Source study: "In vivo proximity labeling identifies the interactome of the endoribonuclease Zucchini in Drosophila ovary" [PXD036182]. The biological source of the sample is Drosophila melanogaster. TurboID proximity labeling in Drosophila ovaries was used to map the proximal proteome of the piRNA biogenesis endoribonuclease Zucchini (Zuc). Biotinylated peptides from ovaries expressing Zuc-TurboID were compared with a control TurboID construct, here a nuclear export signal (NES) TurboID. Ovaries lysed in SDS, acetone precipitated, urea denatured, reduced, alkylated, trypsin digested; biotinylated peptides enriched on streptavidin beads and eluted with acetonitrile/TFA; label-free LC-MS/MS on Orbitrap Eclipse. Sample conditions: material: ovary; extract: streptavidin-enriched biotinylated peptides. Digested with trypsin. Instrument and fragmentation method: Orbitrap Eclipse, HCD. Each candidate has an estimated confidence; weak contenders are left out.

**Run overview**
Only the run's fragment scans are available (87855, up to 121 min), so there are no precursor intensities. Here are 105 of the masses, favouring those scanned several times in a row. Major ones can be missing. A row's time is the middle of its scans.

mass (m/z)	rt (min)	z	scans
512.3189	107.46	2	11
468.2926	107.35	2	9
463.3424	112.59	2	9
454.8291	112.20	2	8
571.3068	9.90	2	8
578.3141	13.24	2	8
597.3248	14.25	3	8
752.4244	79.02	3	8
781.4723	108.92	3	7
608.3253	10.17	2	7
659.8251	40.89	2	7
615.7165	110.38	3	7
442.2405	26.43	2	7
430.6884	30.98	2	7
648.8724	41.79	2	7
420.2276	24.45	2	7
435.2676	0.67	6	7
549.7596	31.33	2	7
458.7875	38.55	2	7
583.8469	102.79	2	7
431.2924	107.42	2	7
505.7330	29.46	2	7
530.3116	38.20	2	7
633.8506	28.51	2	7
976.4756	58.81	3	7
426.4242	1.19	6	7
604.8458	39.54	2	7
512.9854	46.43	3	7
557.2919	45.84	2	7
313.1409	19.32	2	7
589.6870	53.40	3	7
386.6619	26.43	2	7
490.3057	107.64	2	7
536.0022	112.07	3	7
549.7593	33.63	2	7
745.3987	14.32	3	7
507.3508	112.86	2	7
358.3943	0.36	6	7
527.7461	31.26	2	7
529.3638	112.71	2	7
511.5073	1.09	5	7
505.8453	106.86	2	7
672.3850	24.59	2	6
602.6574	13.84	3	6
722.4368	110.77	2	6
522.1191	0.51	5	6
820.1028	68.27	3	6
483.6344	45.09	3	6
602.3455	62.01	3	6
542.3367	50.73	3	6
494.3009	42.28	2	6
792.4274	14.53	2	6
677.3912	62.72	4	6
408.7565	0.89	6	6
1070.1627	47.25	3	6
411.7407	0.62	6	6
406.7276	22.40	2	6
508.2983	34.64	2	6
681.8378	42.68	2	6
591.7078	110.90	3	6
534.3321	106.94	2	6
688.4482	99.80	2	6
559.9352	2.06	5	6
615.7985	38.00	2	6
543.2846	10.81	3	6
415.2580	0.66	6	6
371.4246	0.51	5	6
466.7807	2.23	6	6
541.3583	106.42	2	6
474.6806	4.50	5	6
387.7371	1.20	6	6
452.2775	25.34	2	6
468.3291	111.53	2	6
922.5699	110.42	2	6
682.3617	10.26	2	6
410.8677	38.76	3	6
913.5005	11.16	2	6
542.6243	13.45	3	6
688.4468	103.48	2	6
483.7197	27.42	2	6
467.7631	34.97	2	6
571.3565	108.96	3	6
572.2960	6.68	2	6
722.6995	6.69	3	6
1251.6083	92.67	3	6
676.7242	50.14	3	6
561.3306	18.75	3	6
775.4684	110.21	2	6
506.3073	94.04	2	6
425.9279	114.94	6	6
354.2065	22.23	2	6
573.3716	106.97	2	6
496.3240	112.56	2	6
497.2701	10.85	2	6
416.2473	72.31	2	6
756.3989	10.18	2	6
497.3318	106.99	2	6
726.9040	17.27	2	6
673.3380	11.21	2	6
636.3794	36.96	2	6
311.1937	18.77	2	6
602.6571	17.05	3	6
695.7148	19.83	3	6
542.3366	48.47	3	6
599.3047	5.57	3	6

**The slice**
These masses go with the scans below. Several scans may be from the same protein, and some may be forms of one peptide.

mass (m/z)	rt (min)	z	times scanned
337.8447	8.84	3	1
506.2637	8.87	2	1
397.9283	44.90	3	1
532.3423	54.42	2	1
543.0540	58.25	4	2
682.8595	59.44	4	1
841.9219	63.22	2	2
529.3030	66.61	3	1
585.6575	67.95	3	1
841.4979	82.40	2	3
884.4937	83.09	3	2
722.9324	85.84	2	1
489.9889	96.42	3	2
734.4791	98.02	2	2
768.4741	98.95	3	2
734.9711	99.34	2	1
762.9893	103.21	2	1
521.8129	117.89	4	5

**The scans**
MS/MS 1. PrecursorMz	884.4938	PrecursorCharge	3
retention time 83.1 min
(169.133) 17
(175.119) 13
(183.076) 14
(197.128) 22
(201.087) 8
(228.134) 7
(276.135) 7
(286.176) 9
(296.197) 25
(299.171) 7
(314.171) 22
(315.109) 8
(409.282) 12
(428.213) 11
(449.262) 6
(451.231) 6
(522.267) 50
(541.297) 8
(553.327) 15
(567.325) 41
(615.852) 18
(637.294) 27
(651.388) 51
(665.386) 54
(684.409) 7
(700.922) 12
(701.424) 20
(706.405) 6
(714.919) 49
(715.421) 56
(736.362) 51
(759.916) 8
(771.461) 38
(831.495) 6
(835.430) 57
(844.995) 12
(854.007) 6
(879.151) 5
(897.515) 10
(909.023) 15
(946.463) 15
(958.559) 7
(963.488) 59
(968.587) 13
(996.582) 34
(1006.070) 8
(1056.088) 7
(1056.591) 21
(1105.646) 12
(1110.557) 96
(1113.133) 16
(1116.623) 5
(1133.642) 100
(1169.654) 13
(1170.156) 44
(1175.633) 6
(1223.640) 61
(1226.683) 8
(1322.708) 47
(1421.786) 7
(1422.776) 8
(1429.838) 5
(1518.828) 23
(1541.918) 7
Hits:
#1 [Acetyl]-SALNLTVRVHPVVLFQVVDAFER | confident, 99%
Source protein: Eukaryotic translation initiation factor 3 subunit F-1 (eIF3f1, Q9VN50)
Marked peaks: y1 at 175.119; y3 at 451.231; y4 at 522.267; y5 at 637.294; y6 at 736.362; y7 at 835.430; y8 at 963.488; y9 at 1110.557; y10 at 1223.640; y11 at 1322.708; y12 at 1421.786; y13 at 1518.828; y13++ at 759.916; y18++ at 1056.088; y20++ at 1169.654; b2 at 201.087; b3 at 314.171; b4 at 428.213; b5 at 541.297; b8 at 897.515; b8++ at 449.262; b9 at 996.582; b10 at 1133.642; b10++ at 567.325; b11++ at 615.852; b12++ at 665.386; b13++ at 714.919; b14 at 1541.918; b14++ at 771.461; b15++ at 844.995; b16++ at 909.023; b17++ at 958.559; y8-NH3 at 946.463; b2-H2O at 183.076; b10-NH3 at 1116.623; b13-NH3++ at 706.405; a3 at 286.176; a9 at 968.587; a10 at 1105.646; int(PV-CO) at 169.133; int(PV) at 197.128; int(LN) at 228.134; int(FQ) at 276.135; int(PVV) at 296.197; int(ALN) at 299.171; int(PVVL) at 409.282; int(PVVLFQ) at 684.409; b13++ isotope at 715.421

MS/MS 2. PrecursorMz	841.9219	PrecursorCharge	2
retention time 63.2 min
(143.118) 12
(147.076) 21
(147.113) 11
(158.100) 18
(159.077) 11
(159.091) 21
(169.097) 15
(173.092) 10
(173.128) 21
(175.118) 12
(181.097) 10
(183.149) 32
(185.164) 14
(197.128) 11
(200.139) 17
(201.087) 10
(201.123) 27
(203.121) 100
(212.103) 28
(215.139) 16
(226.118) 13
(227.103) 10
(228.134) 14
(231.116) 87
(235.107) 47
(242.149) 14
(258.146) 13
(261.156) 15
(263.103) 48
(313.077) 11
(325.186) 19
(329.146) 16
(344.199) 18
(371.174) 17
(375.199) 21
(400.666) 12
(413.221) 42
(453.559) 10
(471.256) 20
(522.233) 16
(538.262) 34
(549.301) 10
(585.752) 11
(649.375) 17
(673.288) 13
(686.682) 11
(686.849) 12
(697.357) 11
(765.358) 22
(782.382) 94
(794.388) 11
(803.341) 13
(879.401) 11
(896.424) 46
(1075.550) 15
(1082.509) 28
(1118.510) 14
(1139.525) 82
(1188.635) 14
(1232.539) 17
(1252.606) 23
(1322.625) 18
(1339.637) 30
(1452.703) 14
Hits:
#1 MVLSIGWNPFYNNK | confident, 99%
Source protein: Putative riboflavin kinase (Rfk, O76206)
Marked peaks: y1 at 147.113; y2 at 261.156; y3 at 375.199; y4 at 538.262; y6 at 782.382; y7 at 896.424; y8 at 1082.509; y9 at 1139.525; y10 at 1252.606; y11 at 1339.637; b2 at 231.116; b3 at 344.199; y6-NH3 at 765.358; y7-NH3 at 879.401; y11-NH3 at 1322.625; b4-H2O at 413.221; a2 at 203.121; int(LS-CO) at 173.128; int(LS) at 201.123; int(NP) at 212.103; int(SIG) at 258.146; int(NPFY) at 522.233; immonium W at 159.091

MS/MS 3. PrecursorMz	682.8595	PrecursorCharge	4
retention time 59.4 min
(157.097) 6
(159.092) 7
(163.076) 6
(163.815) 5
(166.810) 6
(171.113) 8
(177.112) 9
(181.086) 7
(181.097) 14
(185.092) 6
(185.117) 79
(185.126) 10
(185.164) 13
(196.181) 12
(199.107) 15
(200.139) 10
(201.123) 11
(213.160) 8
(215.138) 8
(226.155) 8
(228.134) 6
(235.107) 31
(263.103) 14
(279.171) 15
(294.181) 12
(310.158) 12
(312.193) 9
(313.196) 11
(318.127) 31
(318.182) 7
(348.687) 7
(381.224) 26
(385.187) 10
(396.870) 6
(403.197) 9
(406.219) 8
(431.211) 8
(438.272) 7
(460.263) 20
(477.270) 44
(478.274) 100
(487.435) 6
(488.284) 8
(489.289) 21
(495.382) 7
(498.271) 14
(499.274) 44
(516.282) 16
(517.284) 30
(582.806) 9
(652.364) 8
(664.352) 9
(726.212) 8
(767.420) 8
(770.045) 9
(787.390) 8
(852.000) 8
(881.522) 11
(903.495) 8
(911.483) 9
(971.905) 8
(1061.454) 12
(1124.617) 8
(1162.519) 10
Hits:
#1 VIGTLLGSVDKGVVEVTNC[Carbamidomethyl]FC[Carbamidomethyl]VPHK | tentative, 60%
Source protein: Eukaryotic translation initiation factor 3 subunit F-1 (eIF3f1, Q9VN50), if the peptide is right
Marked peaks: y3 at 381.224; y6 at 787.390; y8 at 1061.454; y9 at 1162.519; b2 at 213.160; a2 at 185.164

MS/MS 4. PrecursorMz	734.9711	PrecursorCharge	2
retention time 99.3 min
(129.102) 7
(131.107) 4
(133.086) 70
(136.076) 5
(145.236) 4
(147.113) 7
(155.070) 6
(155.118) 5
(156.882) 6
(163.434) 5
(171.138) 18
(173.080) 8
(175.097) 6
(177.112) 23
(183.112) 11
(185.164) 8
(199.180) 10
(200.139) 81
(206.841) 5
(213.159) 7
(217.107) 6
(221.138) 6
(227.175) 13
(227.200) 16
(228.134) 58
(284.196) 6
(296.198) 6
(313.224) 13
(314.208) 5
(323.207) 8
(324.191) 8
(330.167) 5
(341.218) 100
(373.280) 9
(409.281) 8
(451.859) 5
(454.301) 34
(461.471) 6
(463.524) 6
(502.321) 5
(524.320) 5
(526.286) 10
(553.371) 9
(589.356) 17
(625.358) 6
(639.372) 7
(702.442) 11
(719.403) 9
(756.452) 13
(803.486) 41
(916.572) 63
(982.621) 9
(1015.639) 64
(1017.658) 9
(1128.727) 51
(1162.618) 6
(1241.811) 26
Hits:
#1 NLLLVITLSQ[Deamidated]LIK | confident, 99%
Source protein: Eukaryotic translation initiation factor 3 subunit F-1 (eIF3f1, Q9VN50)
Marked peaks: y1 at 147.113; y3 at 373.280; y4 at 502.321; y5 at 589.356; y6 at 702.442; y7 at 803.486; y8 at 916.572; y9 at 1015.639; y10 at 1128.727; y11 at 1241.811; b2 at 228.134; b3 at 341.218; b4 at 454.301; b5 at 553.371; y1-H2O at 129.102; b3-H2O at 323.207; b3-NH3 at 324.191; a2 at 200.139; a3 at 313.224; int(LV-CO) at 185.164; int(LL-CO) at 199.180; int(LV) at 213.159; int(LL) at 227.175; int(VIT-H2O) at 296.198; int(VIT) at 314.208; int(LSQ[Deamidated]) at 330.167

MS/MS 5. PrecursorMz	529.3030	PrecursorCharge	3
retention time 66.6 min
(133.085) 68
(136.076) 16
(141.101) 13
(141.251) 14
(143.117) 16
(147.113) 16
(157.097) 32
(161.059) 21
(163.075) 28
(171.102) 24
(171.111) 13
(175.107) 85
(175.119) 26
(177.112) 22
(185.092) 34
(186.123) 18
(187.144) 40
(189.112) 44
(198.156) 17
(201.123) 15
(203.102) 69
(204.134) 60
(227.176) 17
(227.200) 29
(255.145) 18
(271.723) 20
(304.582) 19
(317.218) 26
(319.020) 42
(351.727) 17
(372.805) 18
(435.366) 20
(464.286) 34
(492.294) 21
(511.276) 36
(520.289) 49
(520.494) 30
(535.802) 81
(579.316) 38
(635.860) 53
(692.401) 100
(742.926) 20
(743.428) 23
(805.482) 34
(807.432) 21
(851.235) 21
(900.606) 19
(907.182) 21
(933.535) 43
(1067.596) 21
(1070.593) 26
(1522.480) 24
Hits:
#1 TTISIHQLIDFLGK | confident, 99%
Source protein: Leukotriene A(4) hydrolase (pepCG10602, Q9VJ39)
Marked peaks: y1 at 147.113; y2 at 204.134; y3 at 317.218; y4 at 464.286; y5 at 579.316; y6 at 692.401; y7 at 805.482; y8 at 933.535; y9 at 1070.593; y9++ at 535.802; y11++ at 635.860; y13++ at 742.926; b2 at 203.102; y2-H2O at 186.123; b2-H2O at 185.092; a2 at 175.107; int(LG-CO) at 143.117; int(LG) at 171.111; int(IS) at 201.123; int(LI) at 227.176; int(IHQL) at 492.294; y13++ isotope at 743.428

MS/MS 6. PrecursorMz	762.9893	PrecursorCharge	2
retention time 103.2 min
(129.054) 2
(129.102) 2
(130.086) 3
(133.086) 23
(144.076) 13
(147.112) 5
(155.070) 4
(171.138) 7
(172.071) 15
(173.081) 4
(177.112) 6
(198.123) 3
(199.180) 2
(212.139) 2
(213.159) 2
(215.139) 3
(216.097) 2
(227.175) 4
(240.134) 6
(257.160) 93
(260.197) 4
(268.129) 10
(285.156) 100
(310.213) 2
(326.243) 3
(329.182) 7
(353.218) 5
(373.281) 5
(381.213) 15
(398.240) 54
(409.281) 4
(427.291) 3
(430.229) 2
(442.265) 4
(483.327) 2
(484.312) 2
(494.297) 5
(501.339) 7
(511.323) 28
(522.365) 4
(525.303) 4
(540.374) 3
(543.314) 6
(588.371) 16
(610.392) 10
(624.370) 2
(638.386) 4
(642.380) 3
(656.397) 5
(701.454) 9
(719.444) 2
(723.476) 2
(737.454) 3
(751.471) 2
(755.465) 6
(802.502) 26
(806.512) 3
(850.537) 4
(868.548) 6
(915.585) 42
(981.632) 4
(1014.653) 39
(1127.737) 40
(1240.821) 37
Hits:
#1 [Carbamidomethyl]-NLLLVITLSQLIK | leaning, 75%
Source protein: Eukaryotic translation initiation factor 3 subunit F-1 (eIF3f1, Q9VN50), if the peptide is right
Marked peaks: y1 at 147.112; y2 at 260.197; y3 at 373.281; y4 at 501.339; y5 at 588.371; y6 at 701.454; y7 at 802.502; y8 at 915.585; y9 at 1014.653; y10 at 1127.737; y11 at 1240.821; b1 at 172.071; b2 at 285.156; b3 at 398.240; b4 at 511.323; b5 at 610.392; b6 at 723.476; y1-H2O at 129.102; y1-NH3 at 130.086; y4-H2O at 483.327; y4-NH3 at 484.312; b2-NH3 at 268.129; b3-NH3 at 381.213; b4-NH3 at 494.297; b7-H2O at 806.512; a1 at 144.076; a2 at 257.160; int(LL-CO) at 199.180; int(LV) at 213.159; int(IT) at 215.139; int(SQ) at 216.097; int(LL) at 227.175; int(LLV) at 326.243; int(LSQ) at 329.182; int(LVIT) at 427.291; int(TLSQ) at 430.229; int(LSQL) at 442.265

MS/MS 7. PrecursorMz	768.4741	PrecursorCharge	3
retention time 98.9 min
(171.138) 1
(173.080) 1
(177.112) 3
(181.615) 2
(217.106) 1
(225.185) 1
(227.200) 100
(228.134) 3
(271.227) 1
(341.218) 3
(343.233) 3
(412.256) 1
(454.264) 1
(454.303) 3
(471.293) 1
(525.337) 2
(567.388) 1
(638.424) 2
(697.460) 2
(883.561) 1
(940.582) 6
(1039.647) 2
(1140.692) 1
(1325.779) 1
Hits:
#1 GAVLLLAGVALNATVGSVLLQPVK | confident, 99%
Source protein: Uncharacterized protein, isoform A (Dmel\CG8034, Q9VWJ1)
Marked peaks: y3 at 343.233; y4 at 471.293; y6 at 697.460; y8 at 883.561; y9 at 940.582; y10 at 1039.647; y11 at 1140.692; y13 at 1325.779; b3 at 228.134; b4 at 341.218; b5 at 454.303; b6 at 567.388; b7 at 638.424; y4-NH3 at 454.264

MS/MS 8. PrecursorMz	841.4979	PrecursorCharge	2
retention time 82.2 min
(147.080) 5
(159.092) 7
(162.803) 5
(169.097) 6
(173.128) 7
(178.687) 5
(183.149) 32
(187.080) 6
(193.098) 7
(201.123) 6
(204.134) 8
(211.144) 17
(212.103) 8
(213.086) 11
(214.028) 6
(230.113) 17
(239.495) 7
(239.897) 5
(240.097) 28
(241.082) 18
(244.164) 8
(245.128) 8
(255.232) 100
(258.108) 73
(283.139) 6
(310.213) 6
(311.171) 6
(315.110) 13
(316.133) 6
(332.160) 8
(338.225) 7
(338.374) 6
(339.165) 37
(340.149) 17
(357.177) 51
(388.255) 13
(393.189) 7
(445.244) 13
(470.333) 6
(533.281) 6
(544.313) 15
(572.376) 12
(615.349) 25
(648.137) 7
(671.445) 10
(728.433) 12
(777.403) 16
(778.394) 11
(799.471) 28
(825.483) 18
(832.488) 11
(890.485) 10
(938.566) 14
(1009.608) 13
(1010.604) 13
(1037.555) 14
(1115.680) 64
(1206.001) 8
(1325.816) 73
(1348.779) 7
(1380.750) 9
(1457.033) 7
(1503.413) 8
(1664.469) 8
Hits:
#1 QEVPIPAYLVAIAIGK | fairly confident, 90%
Source protein: Leukotriene A(4) hydrolase (pepCG10602, Q9VJ39)
Marked peaks: y2 at 204.134; y4 at 388.255; y6 at 572.376; y7 at 671.445; y11 at 1115.680; y13 at 1325.816; b2 at 258.108; b3 at 357.177; b2-H2O at 240.097; b2-NH3 at 241.082; b3-H2O at 339.165; b3-NH3 at 340.149; a2 at 230.113; p-H2O++ at 832.488; int(PA) at 169.097; int(PI-CO) at 183.149; int(PI) at 211.144; int(VPI) at 310.213; int(PAY) at 332.160; int(IPAY) at 445.244; int(PAYLV) at 544.313; int(PAYLVA) at 615.349

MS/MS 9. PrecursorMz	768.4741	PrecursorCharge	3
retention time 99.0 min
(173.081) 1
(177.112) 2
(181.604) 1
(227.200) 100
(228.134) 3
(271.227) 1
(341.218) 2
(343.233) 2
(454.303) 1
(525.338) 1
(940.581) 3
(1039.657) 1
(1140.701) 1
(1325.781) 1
Same precursor as scan 7 and at about the same time. Shared peaks include that scan's b3, b4, b5, y3, y9, y10, y11 and y13.
Hits:
#1 GAVLLLAGVALNATVGSVLLQPVK | fairly confident, 90%
Source protein: Uncharacterized protein, isoform A (Dmel\CG8034, Q9VWJ1)
Marked peaks: y3 at 343.233; y9 at 940.581; y10 at 1039.657; y11 at 1140.701; y13 at 1325.781; b3 at 228.134; b4 at 341.218; b5 at 454.303

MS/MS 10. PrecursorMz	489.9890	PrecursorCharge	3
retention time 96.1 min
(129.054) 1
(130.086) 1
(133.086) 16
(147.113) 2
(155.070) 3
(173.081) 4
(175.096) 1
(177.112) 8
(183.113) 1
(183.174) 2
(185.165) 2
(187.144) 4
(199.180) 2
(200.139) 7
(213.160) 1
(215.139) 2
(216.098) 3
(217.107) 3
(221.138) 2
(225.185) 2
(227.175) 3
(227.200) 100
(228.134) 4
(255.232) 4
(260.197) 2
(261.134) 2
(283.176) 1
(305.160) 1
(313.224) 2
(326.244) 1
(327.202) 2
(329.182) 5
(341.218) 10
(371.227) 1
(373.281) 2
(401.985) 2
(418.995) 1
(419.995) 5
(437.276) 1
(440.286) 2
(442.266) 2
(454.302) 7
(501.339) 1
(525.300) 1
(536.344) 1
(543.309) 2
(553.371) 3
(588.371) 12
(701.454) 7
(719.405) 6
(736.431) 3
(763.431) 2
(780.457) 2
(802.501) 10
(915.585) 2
Compared with scan 4, this peptide measures about 0.98 Da lighter. The peaks in common include scan 4's b2, b3, b4, b5, y1 and y3. Shifted by that mass: that scan's y4 to 501.339, y5 to 588.371, y6 to 701.454, y7 to 802.501, y8 to 915.585.
Hits:
#1 NLLLVITLSQLIK | confident, 99%
Source protein: Eukaryotic translation initiation factor 3 subunit F-1 (eIF3f1, Q9VN50)
Marked peaks: y1 at 147.113; y2 at 260.197; y3 at 373.281; y3++ at 187.144; y4 at 501.339; y5 at 588.371; y6 at 701.454; y7 at 802.501; y8 at 915.585; b2 at 228.134; b3 at 341.218; b4 at 454.302; b5 at 553.371; y1-NH3 at 130.086; b4-NH3 at 437.276; b5-NH3 at 536.344; a2 at 200.139; a3 at 313.224; int(LLV) at 326.244; int(LSQ) at 329.182; int(LSQL) at 442.266

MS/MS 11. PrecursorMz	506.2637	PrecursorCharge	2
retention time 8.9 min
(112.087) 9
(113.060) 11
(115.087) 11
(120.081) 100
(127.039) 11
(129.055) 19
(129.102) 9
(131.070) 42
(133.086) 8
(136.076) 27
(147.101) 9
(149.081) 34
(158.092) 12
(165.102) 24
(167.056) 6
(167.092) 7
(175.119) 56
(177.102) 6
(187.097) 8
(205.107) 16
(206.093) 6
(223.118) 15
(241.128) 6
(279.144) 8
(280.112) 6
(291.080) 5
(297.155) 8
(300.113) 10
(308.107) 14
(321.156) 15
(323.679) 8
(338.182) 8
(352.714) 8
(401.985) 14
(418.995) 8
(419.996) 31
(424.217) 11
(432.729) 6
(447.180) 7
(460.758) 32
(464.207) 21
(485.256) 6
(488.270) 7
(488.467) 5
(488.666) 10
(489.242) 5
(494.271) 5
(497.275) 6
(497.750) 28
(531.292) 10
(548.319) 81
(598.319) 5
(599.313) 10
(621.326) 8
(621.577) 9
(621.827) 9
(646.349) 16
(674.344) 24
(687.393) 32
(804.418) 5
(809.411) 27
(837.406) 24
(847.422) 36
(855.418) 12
Hits:
#1 FC[Carbamidomethyl]RPIYR | fairly confident, 95%
Source protein: Leukotriene A(4) hydrolase (pepCG10602, Q9VJ39)
Marked peaks: y1 at 175.119; y2 at 338.182; y4 at 548.319; y5++ at 352.714; y6++ at 432.729; b2 at 308.107; b3 at 464.207; b5 at 674.344; b6 at 837.406; y1-NH3 at 158.092; y2-NH3 at 321.156; y4-NH3 at 531.292; y5-NH3 at 687.393; y6-NH3 at 847.422; y6-NH3++ at 424.217; b3-NH3 at 447.180; a2 at 280.112; a5 at 646.349; a6 at 809.411; p-NH3++ at 497.750; immonium R-NH3 at 112.087; immonium F at 120.081; immonium Y at 136.076

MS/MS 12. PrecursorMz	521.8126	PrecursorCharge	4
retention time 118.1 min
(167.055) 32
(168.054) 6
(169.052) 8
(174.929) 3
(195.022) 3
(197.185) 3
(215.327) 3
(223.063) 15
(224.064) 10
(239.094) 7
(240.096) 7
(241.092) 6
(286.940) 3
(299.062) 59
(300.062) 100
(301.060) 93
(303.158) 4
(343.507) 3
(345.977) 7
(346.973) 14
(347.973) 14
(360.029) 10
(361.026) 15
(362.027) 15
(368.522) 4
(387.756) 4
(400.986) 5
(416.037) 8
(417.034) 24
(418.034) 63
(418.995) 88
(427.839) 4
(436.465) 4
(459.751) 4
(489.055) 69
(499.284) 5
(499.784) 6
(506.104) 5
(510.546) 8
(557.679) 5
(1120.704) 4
Hits: none found

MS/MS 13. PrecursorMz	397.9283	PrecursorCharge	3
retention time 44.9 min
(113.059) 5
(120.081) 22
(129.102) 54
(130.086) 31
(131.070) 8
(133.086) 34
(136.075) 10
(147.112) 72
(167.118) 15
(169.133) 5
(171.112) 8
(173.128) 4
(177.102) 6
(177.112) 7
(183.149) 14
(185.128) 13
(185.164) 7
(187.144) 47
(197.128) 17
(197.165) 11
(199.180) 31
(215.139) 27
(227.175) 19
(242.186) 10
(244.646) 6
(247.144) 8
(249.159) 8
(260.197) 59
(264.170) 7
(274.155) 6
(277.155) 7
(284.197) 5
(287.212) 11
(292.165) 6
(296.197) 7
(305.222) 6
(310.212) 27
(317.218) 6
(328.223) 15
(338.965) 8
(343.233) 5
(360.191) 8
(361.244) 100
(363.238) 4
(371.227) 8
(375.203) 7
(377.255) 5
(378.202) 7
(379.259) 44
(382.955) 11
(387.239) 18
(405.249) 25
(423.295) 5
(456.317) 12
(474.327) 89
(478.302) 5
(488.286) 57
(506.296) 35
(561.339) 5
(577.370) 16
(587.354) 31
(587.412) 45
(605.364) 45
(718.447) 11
Hits:
#1 KYLTVLITLK | confident, 99%
Source protein: Very long-chain-fatty-acid--CoA ligase bubblegum (bgm, Q9V3S9)
Marked peaks: y1 at 147.112; y2 at 260.197; y3 at 361.244; y4 at 474.327; y5 at 587.412; b2 at 292.165; b3 at 405.249; b4 at 506.296; b5 at 605.364; b6 at 718.447; y1-H2O at 129.102; y1-NH3 at 130.086; y2-H2O at 242.186; y3-H2O at 343.233; y4-H2O at 456.317; b2-H2O at 274.155; b3-H2O at 387.239; b4-H2O at 488.286; b4-H2O++ at 244.646; b5-H2O at 587.354; a2 at 264.170; a3 at 377.255; a4 at 478.302; a5 at 577.370; int(LT-CO) at 187.144; int(LT-H2O) at 197.128; int(LI-CO) at 199.180; int(LT) at 215.139; int(LI) at 227.175; int(YL-CO) at 249.159; int(YL) at 277.155; int(LIT-H2O) at 310.212; int(LIT) at 328.223; int(YLT-H2O) at 360.191; int(YLT) at 378.202; immonium Y at 136.075

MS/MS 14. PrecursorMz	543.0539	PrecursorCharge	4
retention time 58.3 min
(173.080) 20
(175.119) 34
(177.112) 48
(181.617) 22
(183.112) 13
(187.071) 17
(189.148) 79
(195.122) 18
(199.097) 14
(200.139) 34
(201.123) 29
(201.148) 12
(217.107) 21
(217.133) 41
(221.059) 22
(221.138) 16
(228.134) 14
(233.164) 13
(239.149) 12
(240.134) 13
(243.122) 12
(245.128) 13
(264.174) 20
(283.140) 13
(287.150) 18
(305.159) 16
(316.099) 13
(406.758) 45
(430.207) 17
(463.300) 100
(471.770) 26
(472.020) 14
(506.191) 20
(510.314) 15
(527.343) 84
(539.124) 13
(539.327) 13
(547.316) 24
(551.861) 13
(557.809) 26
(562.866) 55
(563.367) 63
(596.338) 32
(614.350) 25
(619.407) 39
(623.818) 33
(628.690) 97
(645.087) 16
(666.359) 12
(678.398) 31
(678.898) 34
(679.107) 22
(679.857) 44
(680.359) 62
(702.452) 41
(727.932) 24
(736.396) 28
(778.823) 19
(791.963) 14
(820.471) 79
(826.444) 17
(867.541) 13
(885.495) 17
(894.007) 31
Hits:
#1 ADVPFGQVKLGEIGAWLGRR | confident, 99%
Source protein: Putative ATP synthase subunit f, mitochondrial (ATPsynF, Q9W141)
Marked peaks: y1 at 175.119; y10++ at 557.809; y11++ at 614.350; y12++ at 678.398; y13++ at 727.932; y14++ at 791.963; y15++ at 820.471; y15+++ at 547.316; y16++ at 894.007; y16+++ at 596.338; y17+++ at 628.690; y17++++ at 471.770; b2 at 187.071; y16-NH3++ at 885.495; int(PFGQ) at 430.207; y17++++ isotope at 472.020; y12++ isotope at 678.898

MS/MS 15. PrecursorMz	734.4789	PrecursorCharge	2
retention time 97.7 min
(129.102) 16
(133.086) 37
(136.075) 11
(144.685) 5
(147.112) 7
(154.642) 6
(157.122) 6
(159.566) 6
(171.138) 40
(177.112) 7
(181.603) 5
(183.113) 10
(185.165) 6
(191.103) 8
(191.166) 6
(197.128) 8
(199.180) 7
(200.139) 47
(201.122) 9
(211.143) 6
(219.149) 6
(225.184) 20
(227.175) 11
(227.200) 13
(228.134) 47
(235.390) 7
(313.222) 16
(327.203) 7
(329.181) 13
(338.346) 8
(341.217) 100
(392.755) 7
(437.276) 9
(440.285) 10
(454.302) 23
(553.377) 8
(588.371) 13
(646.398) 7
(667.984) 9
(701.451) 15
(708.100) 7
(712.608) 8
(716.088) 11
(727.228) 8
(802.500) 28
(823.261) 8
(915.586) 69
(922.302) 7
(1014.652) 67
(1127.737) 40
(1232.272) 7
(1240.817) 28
Same neutral mass as scan 10, at another charge, but 2 min later. Recurring here: that scan's b2, b3, b4, y1, y5, y6, y7 and y8.
Hits:
#1 NLLLVITLSQLIK | confident, 99%
Source protein: Eukaryotic translation initiation factor 3 subunit F-1 (eIF3f1, Q9VN50)
Marked peaks: y1 at 147.112; y5 at 588.371; y6 at 701.451; y7 at 802.500; y8 at 915.586; y9 at 1014.652; y10 at 1127.737; y11 at 1240.817; b2 at 228.134; b3 at 341.217; b4 at 454.302; y1-H2O at 129.102; b4-NH3 at 437.276; a2 at 200.139; a3 at 313.222; int(LS-H2O) at 183.113; int(LL-CO) at 199.180; int(LS) at 201.122; int(LL) at 227.175; int(LSQ) at 329.181

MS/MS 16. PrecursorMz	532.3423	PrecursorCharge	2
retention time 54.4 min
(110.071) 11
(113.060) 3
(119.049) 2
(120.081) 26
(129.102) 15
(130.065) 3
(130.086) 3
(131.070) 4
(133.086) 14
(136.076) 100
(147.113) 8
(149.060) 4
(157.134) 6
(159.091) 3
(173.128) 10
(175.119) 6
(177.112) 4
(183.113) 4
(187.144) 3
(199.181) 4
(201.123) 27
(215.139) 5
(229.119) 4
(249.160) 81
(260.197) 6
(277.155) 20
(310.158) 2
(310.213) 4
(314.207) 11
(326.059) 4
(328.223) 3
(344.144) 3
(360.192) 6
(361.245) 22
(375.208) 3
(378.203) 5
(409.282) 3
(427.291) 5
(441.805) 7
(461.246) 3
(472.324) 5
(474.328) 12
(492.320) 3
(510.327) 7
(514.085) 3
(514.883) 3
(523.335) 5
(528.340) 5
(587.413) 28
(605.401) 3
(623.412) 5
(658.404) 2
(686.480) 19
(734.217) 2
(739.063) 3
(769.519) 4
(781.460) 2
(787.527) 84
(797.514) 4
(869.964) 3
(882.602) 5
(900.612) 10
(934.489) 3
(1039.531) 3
Against scan 13, this peptide measures about 128.09 Da lighter. The peaks in common include that scan's y1, y2, y3, y4 and y5. Moved by the same mass: that scan's b3 to 277.155 (b2 here), b4 to 378.203 (b3 here).
Hits:
#1 YLTVLITLK | confident, 99%
Source protein: Very long-chain-fatty-acid--CoA ligase bubblegum (bgm, Q9V3S9)
Marked peaks: y1 at 147.113; y2 at 260.197; y3 at 361.245; y4 at 474.328; y5 at 587.413; y6 at 686.480; y7 at 787.527; y8 at 900.612; b2 at 277.155; b3 at 378.203; y1-H2O at 129.102; y1-NH3 at 130.086; y7-H2O at 769.519; y8-H2O at 882.602; y8-H2O++ at 441.805; b3-H2O at 360.192; a2 at 249.160; p-H2O++ at 523.335; int(TV-CO) at 173.128; int(TV-H2O) at 183.113; int(LT-CO) at 187.144; int(TV) at 201.123; int(LT) at 215.139; int(LIT-H2O) at 310.213; int(LTV) at 314.207; int(LIT) at 328.223; int(LTVL) at 427.291; immonium Y at 136.076

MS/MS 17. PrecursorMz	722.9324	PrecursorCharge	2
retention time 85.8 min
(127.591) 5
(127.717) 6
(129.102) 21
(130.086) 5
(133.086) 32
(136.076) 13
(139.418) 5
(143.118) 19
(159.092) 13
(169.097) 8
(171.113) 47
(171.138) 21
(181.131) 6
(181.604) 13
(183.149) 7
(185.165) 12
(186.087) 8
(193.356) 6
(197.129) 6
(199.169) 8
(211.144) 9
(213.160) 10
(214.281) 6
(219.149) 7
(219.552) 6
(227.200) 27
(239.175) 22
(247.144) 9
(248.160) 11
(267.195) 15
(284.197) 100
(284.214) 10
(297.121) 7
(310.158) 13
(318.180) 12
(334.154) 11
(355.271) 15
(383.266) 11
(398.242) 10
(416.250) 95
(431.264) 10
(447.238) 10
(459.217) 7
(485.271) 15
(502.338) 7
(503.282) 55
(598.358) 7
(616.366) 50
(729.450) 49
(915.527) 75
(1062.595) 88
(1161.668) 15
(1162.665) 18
Hits:
#1 VALVFWLLSPATK | confident, 99%
Source protein: Receptor expression enhancing protein A, isoform I (ReepA, A0A0B4JCU3)
Marked peaks: y2 at 248.160; y4 at 416.250; y5 at 503.282; y6 at 616.366; y7 at 729.450; y8 at 915.527; y9 at 1062.595; y10 at 1161.668; b2 at 171.113; b3 at 284.197; b4 at 383.266; y1-H2O at 129.102; y1-NH3 at 130.086; y4-H2O at 398.242; y5-H2O at 485.271; y6-H2O at 598.358; a2 at 143.118; a4 at 355.271; int(PA) at 169.097; int(LV-CO) at 185.165; int(LV) at 213.160; int(VF-CO) at 219.149; int(VF) at 247.144; int(FW) at 334.154; int(ALVF) at 431.264; int(FWL) at 447.238; immonium W at 159.092; y10 isotope at 1162.665

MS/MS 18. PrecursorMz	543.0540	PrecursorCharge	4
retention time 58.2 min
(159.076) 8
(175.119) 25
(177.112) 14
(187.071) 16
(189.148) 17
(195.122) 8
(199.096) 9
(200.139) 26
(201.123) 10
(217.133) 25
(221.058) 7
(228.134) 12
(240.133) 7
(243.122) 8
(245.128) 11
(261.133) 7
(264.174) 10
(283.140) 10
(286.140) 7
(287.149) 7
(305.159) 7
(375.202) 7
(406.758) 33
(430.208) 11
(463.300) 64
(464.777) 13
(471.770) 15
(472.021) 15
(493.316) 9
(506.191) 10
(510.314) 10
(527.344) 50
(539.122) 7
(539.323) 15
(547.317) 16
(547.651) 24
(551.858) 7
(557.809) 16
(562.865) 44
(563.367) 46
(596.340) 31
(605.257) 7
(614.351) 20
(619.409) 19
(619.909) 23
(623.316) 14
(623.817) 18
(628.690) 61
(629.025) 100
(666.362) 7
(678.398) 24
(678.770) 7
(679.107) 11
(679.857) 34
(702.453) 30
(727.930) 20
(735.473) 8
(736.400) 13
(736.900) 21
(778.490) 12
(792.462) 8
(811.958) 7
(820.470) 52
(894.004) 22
Same precursor as scan 14 and at about the same time. Shared peaks include scan 14's y12++, y13++, y15++, y15+++, y16++, y16+++, y17+++ and y17++++.
Hits:
#1 ADVPFGQVKLGEIGAWLGRR | confident, 99%
Source protein: Putative ATP synthase subunit f, mitochondrial (ATPsynF, Q9W141)
Marked peaks: y1 at 175.119; y8++ at 464.777; y10++ at 557.809; y11++ at 614.351; y12++ at 678.398; y13++ at 727.930; y15++ at 820.470; y15+++ at 547.317; y16++ at 894.004; y16+++ at 596.340; y17+++ at 628.690; y17++++ at 471.770; b2 at 187.071; b3 at 286.140; y15-NH3++ at 811.958; a2 at 159.076; int(PFGQ) at 430.208; y17++++ isotope at 472.021; y15+++ isotope at 547.651; y17+++ isotope at 629.025

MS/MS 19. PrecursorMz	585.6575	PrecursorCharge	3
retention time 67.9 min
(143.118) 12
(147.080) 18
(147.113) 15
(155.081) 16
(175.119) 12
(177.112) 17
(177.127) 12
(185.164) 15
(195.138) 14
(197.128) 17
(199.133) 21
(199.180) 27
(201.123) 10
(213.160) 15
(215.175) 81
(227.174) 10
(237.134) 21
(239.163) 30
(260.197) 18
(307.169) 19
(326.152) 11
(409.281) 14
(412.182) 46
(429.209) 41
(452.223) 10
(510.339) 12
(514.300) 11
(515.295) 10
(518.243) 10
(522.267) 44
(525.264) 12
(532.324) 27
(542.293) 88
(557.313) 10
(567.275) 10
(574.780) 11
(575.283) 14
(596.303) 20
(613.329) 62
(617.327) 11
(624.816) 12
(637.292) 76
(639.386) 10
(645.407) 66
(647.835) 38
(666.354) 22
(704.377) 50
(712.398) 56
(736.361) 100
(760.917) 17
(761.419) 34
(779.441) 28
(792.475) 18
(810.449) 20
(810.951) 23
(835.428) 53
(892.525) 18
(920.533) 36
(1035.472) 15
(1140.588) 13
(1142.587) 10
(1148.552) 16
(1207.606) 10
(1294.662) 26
Compared with scan 1, this peptide measures about 896.51 Da lighter. Shared peaks include scan 1's y1, y4, y5, y6 and y7. Moved by the same mass: that scan's b10 to 237.134 (b2 here), b14 to 645.407 (b6 here).
Hits:
#1 VHPVVLFQVVDAFER | confident, 99%
Source protein: Eukaryotic translation initiation factor 3 subunit F-1 (eIF3f1, Q9VN50)
Marked peaks: y1 at 175.119; y4 at 522.267; y5 at 637.292; y6 at 736.361; y7 at 835.428; b2 at 237.134; b5 at 532.324; b6 at 645.407; b7 at 792.475; b8 at 920.533; int(PVVL) at 409.281

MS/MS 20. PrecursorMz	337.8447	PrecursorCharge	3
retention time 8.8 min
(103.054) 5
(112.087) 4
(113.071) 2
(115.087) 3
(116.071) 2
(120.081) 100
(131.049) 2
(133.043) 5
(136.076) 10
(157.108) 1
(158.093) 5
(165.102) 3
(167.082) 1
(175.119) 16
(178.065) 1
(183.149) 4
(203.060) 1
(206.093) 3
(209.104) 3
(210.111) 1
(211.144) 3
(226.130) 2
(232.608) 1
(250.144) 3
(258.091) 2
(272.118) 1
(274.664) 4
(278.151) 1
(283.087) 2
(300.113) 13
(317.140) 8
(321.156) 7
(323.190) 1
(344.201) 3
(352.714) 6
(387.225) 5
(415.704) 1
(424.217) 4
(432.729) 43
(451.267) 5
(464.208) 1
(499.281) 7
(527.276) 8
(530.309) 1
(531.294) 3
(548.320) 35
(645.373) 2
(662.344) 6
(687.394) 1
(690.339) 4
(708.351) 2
Same neutral mass as scan 11, at another charge and at about the same time. Shared peaks include that scan's b3, y1, y4, y5++ and y6++.
Hits:
#1 FC[Carbamidomethyl]RPIYR | confident, 99%
Source protein: Leukotriene A(4) hydrolase (pepCG10602, Q9VJ39)
Marked peaks: y1 at 175.119; y3 at 451.267; y4 at 548.320; y4++ at 274.664; y5++ at 352.714; y6++ at 432.729; b3 at 464.208; b3++ at 232.608; y1-H2O at 157.108; y1-NH3 at 158.093; y2-NH3 at 321.156; y4-H2O at 530.309; y4-NH3 at 531.294; y5-NH3 at 687.394; y5-NH3++ at 344.201; y6-NH3++ at 424.217; int(PI-CO) at 183.149; int(PI) at 211.144; int(C[Carbamidomethyl]R) at 317.140; int(C[Carbamidomethyl]RPI) at 527.276; immonium R-NH3 at 112.087; immonium F at 120.081; immonium C(cam) at 133.043; immonium Y at 136.076

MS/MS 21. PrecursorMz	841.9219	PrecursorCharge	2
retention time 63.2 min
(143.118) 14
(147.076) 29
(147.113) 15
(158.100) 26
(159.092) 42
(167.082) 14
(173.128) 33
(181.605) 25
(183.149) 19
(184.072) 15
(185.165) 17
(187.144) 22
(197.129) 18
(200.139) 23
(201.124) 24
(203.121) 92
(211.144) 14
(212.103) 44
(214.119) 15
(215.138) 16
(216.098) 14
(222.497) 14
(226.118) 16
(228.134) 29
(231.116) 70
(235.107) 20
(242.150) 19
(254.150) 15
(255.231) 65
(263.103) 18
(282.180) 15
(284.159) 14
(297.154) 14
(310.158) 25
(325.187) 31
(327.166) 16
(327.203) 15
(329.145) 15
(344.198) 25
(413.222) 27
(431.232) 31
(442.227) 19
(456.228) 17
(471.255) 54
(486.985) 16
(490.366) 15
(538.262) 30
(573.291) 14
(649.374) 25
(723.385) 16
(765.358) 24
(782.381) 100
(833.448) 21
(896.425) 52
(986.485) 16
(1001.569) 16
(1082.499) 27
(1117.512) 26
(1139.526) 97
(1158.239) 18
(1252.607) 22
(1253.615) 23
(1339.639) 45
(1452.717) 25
The same precursor as scan 2 and at about the same time. The peaks in common include that scan's y1, y4, y6, y7, y8, y9, y10 and y11.
Hits:
#1 MVLSIGWNPFYNNK | confident, 99%
Source protein: Putative riboflavin kinase (Rfk, O76206)
Marked peaks: y1 at 147.113; y4 at 538.262; y6 at 782.381; y7 at 896.425; y8 at 1082.499; y9 at 1139.526; y10 at 1252.607; y11 at 1339.639; y12 at 1452.717; b2 at 231.116; b3 at 344.198; b4 at 431.232; y6-NH3 at 765.358; b4-H2O at 413.222; a2 at 203.121; int(LS-CO) at 173.128; int(LS) at 201.124; int(NP) at 212.103; immonium W at 159.092; y10 isotope at 1253.615

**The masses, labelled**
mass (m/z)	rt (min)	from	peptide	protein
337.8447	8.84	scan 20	FC[Carbamidomethyl]RPIYR	Leukotriene A(4) hydrolase (Q9VJ39)
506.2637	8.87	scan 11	FC[Carbamidomethyl]RPIYR	Leukotriene A(4) hydrolase (Q9VJ39)
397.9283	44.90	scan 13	KYLTVLITLK	bgm
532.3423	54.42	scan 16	YLTVLITLK	bgm
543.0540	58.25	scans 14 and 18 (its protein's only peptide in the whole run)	ADVPFGQVKLGEIGAWLGRR	ATPsynF (rests on one peptide)
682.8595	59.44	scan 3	VIGTLLGSVDKGVVEVTNC[Carbamidomethyl]FC[Carbamidomethyl]VPHK (uncertain)	eIF3f1, if the peptide is right
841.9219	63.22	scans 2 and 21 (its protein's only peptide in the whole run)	MVLSIGWNPFYNNK	Rfk (rests on one peptide)
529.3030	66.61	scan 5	TTISIHQLIDFLGK	Leukotriene A(4) hydrolase (Q9VJ39)
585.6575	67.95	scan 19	VHPVVLFQVVDAFER	eIF3f1
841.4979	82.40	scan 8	QEVPIPAYLVAIAIGK	Leukotriene A(4) hydrolase (Q9VJ39)
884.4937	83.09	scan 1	[Acetyl]-SALNLTVRVHPVVLFQVVDAFER	eIF3f1
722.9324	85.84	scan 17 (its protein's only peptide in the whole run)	VALVFWLLSPATK	ReepA (rests on one peptide)
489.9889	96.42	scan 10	NLLLVITLSQLIK	eIF3f1
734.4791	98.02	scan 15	NLLLVITLSQLIK	eIF3f1
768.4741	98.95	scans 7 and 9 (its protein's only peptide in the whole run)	GAVLLLAGVALNATVGSVLLQPVK	Uncharacterized protein, isoform A (Q9VWJ1) (rests on one peptide)
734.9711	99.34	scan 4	NLLLVITLSQ[Deamidated]LIK	eIF3f1
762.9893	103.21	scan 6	[Carbamidomethyl]-NLLLVITLSQLIK (uncertain)	eIF3f1, if the peptide is right
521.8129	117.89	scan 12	unlabelled	-

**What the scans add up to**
- Scans 1, 4, 10, 15 and 19: 3 peptides of Eukaryotic translation initiation factor 3 subunit F-1 (eIF3f1, Q9VN50). These scans cover residues 2-24 and 253-265 of its 280 residues. Scans 3 and 6 may belong here too.
- Scans 5, 8, 11 and 20: 3 peptides of Leukotriene A(4) hydrolase (pepCG10602, Q9VJ39). These scans cover residues 262-277, 563-576 and 640-646 of its 684 residues.
- Scans 13 and 16: 2 peptides of Very long-chain-fatty-acid--CoA ligase bubblegum (bgm, Q9V3S9). These scans cover residues 550-559 of its 666 residues.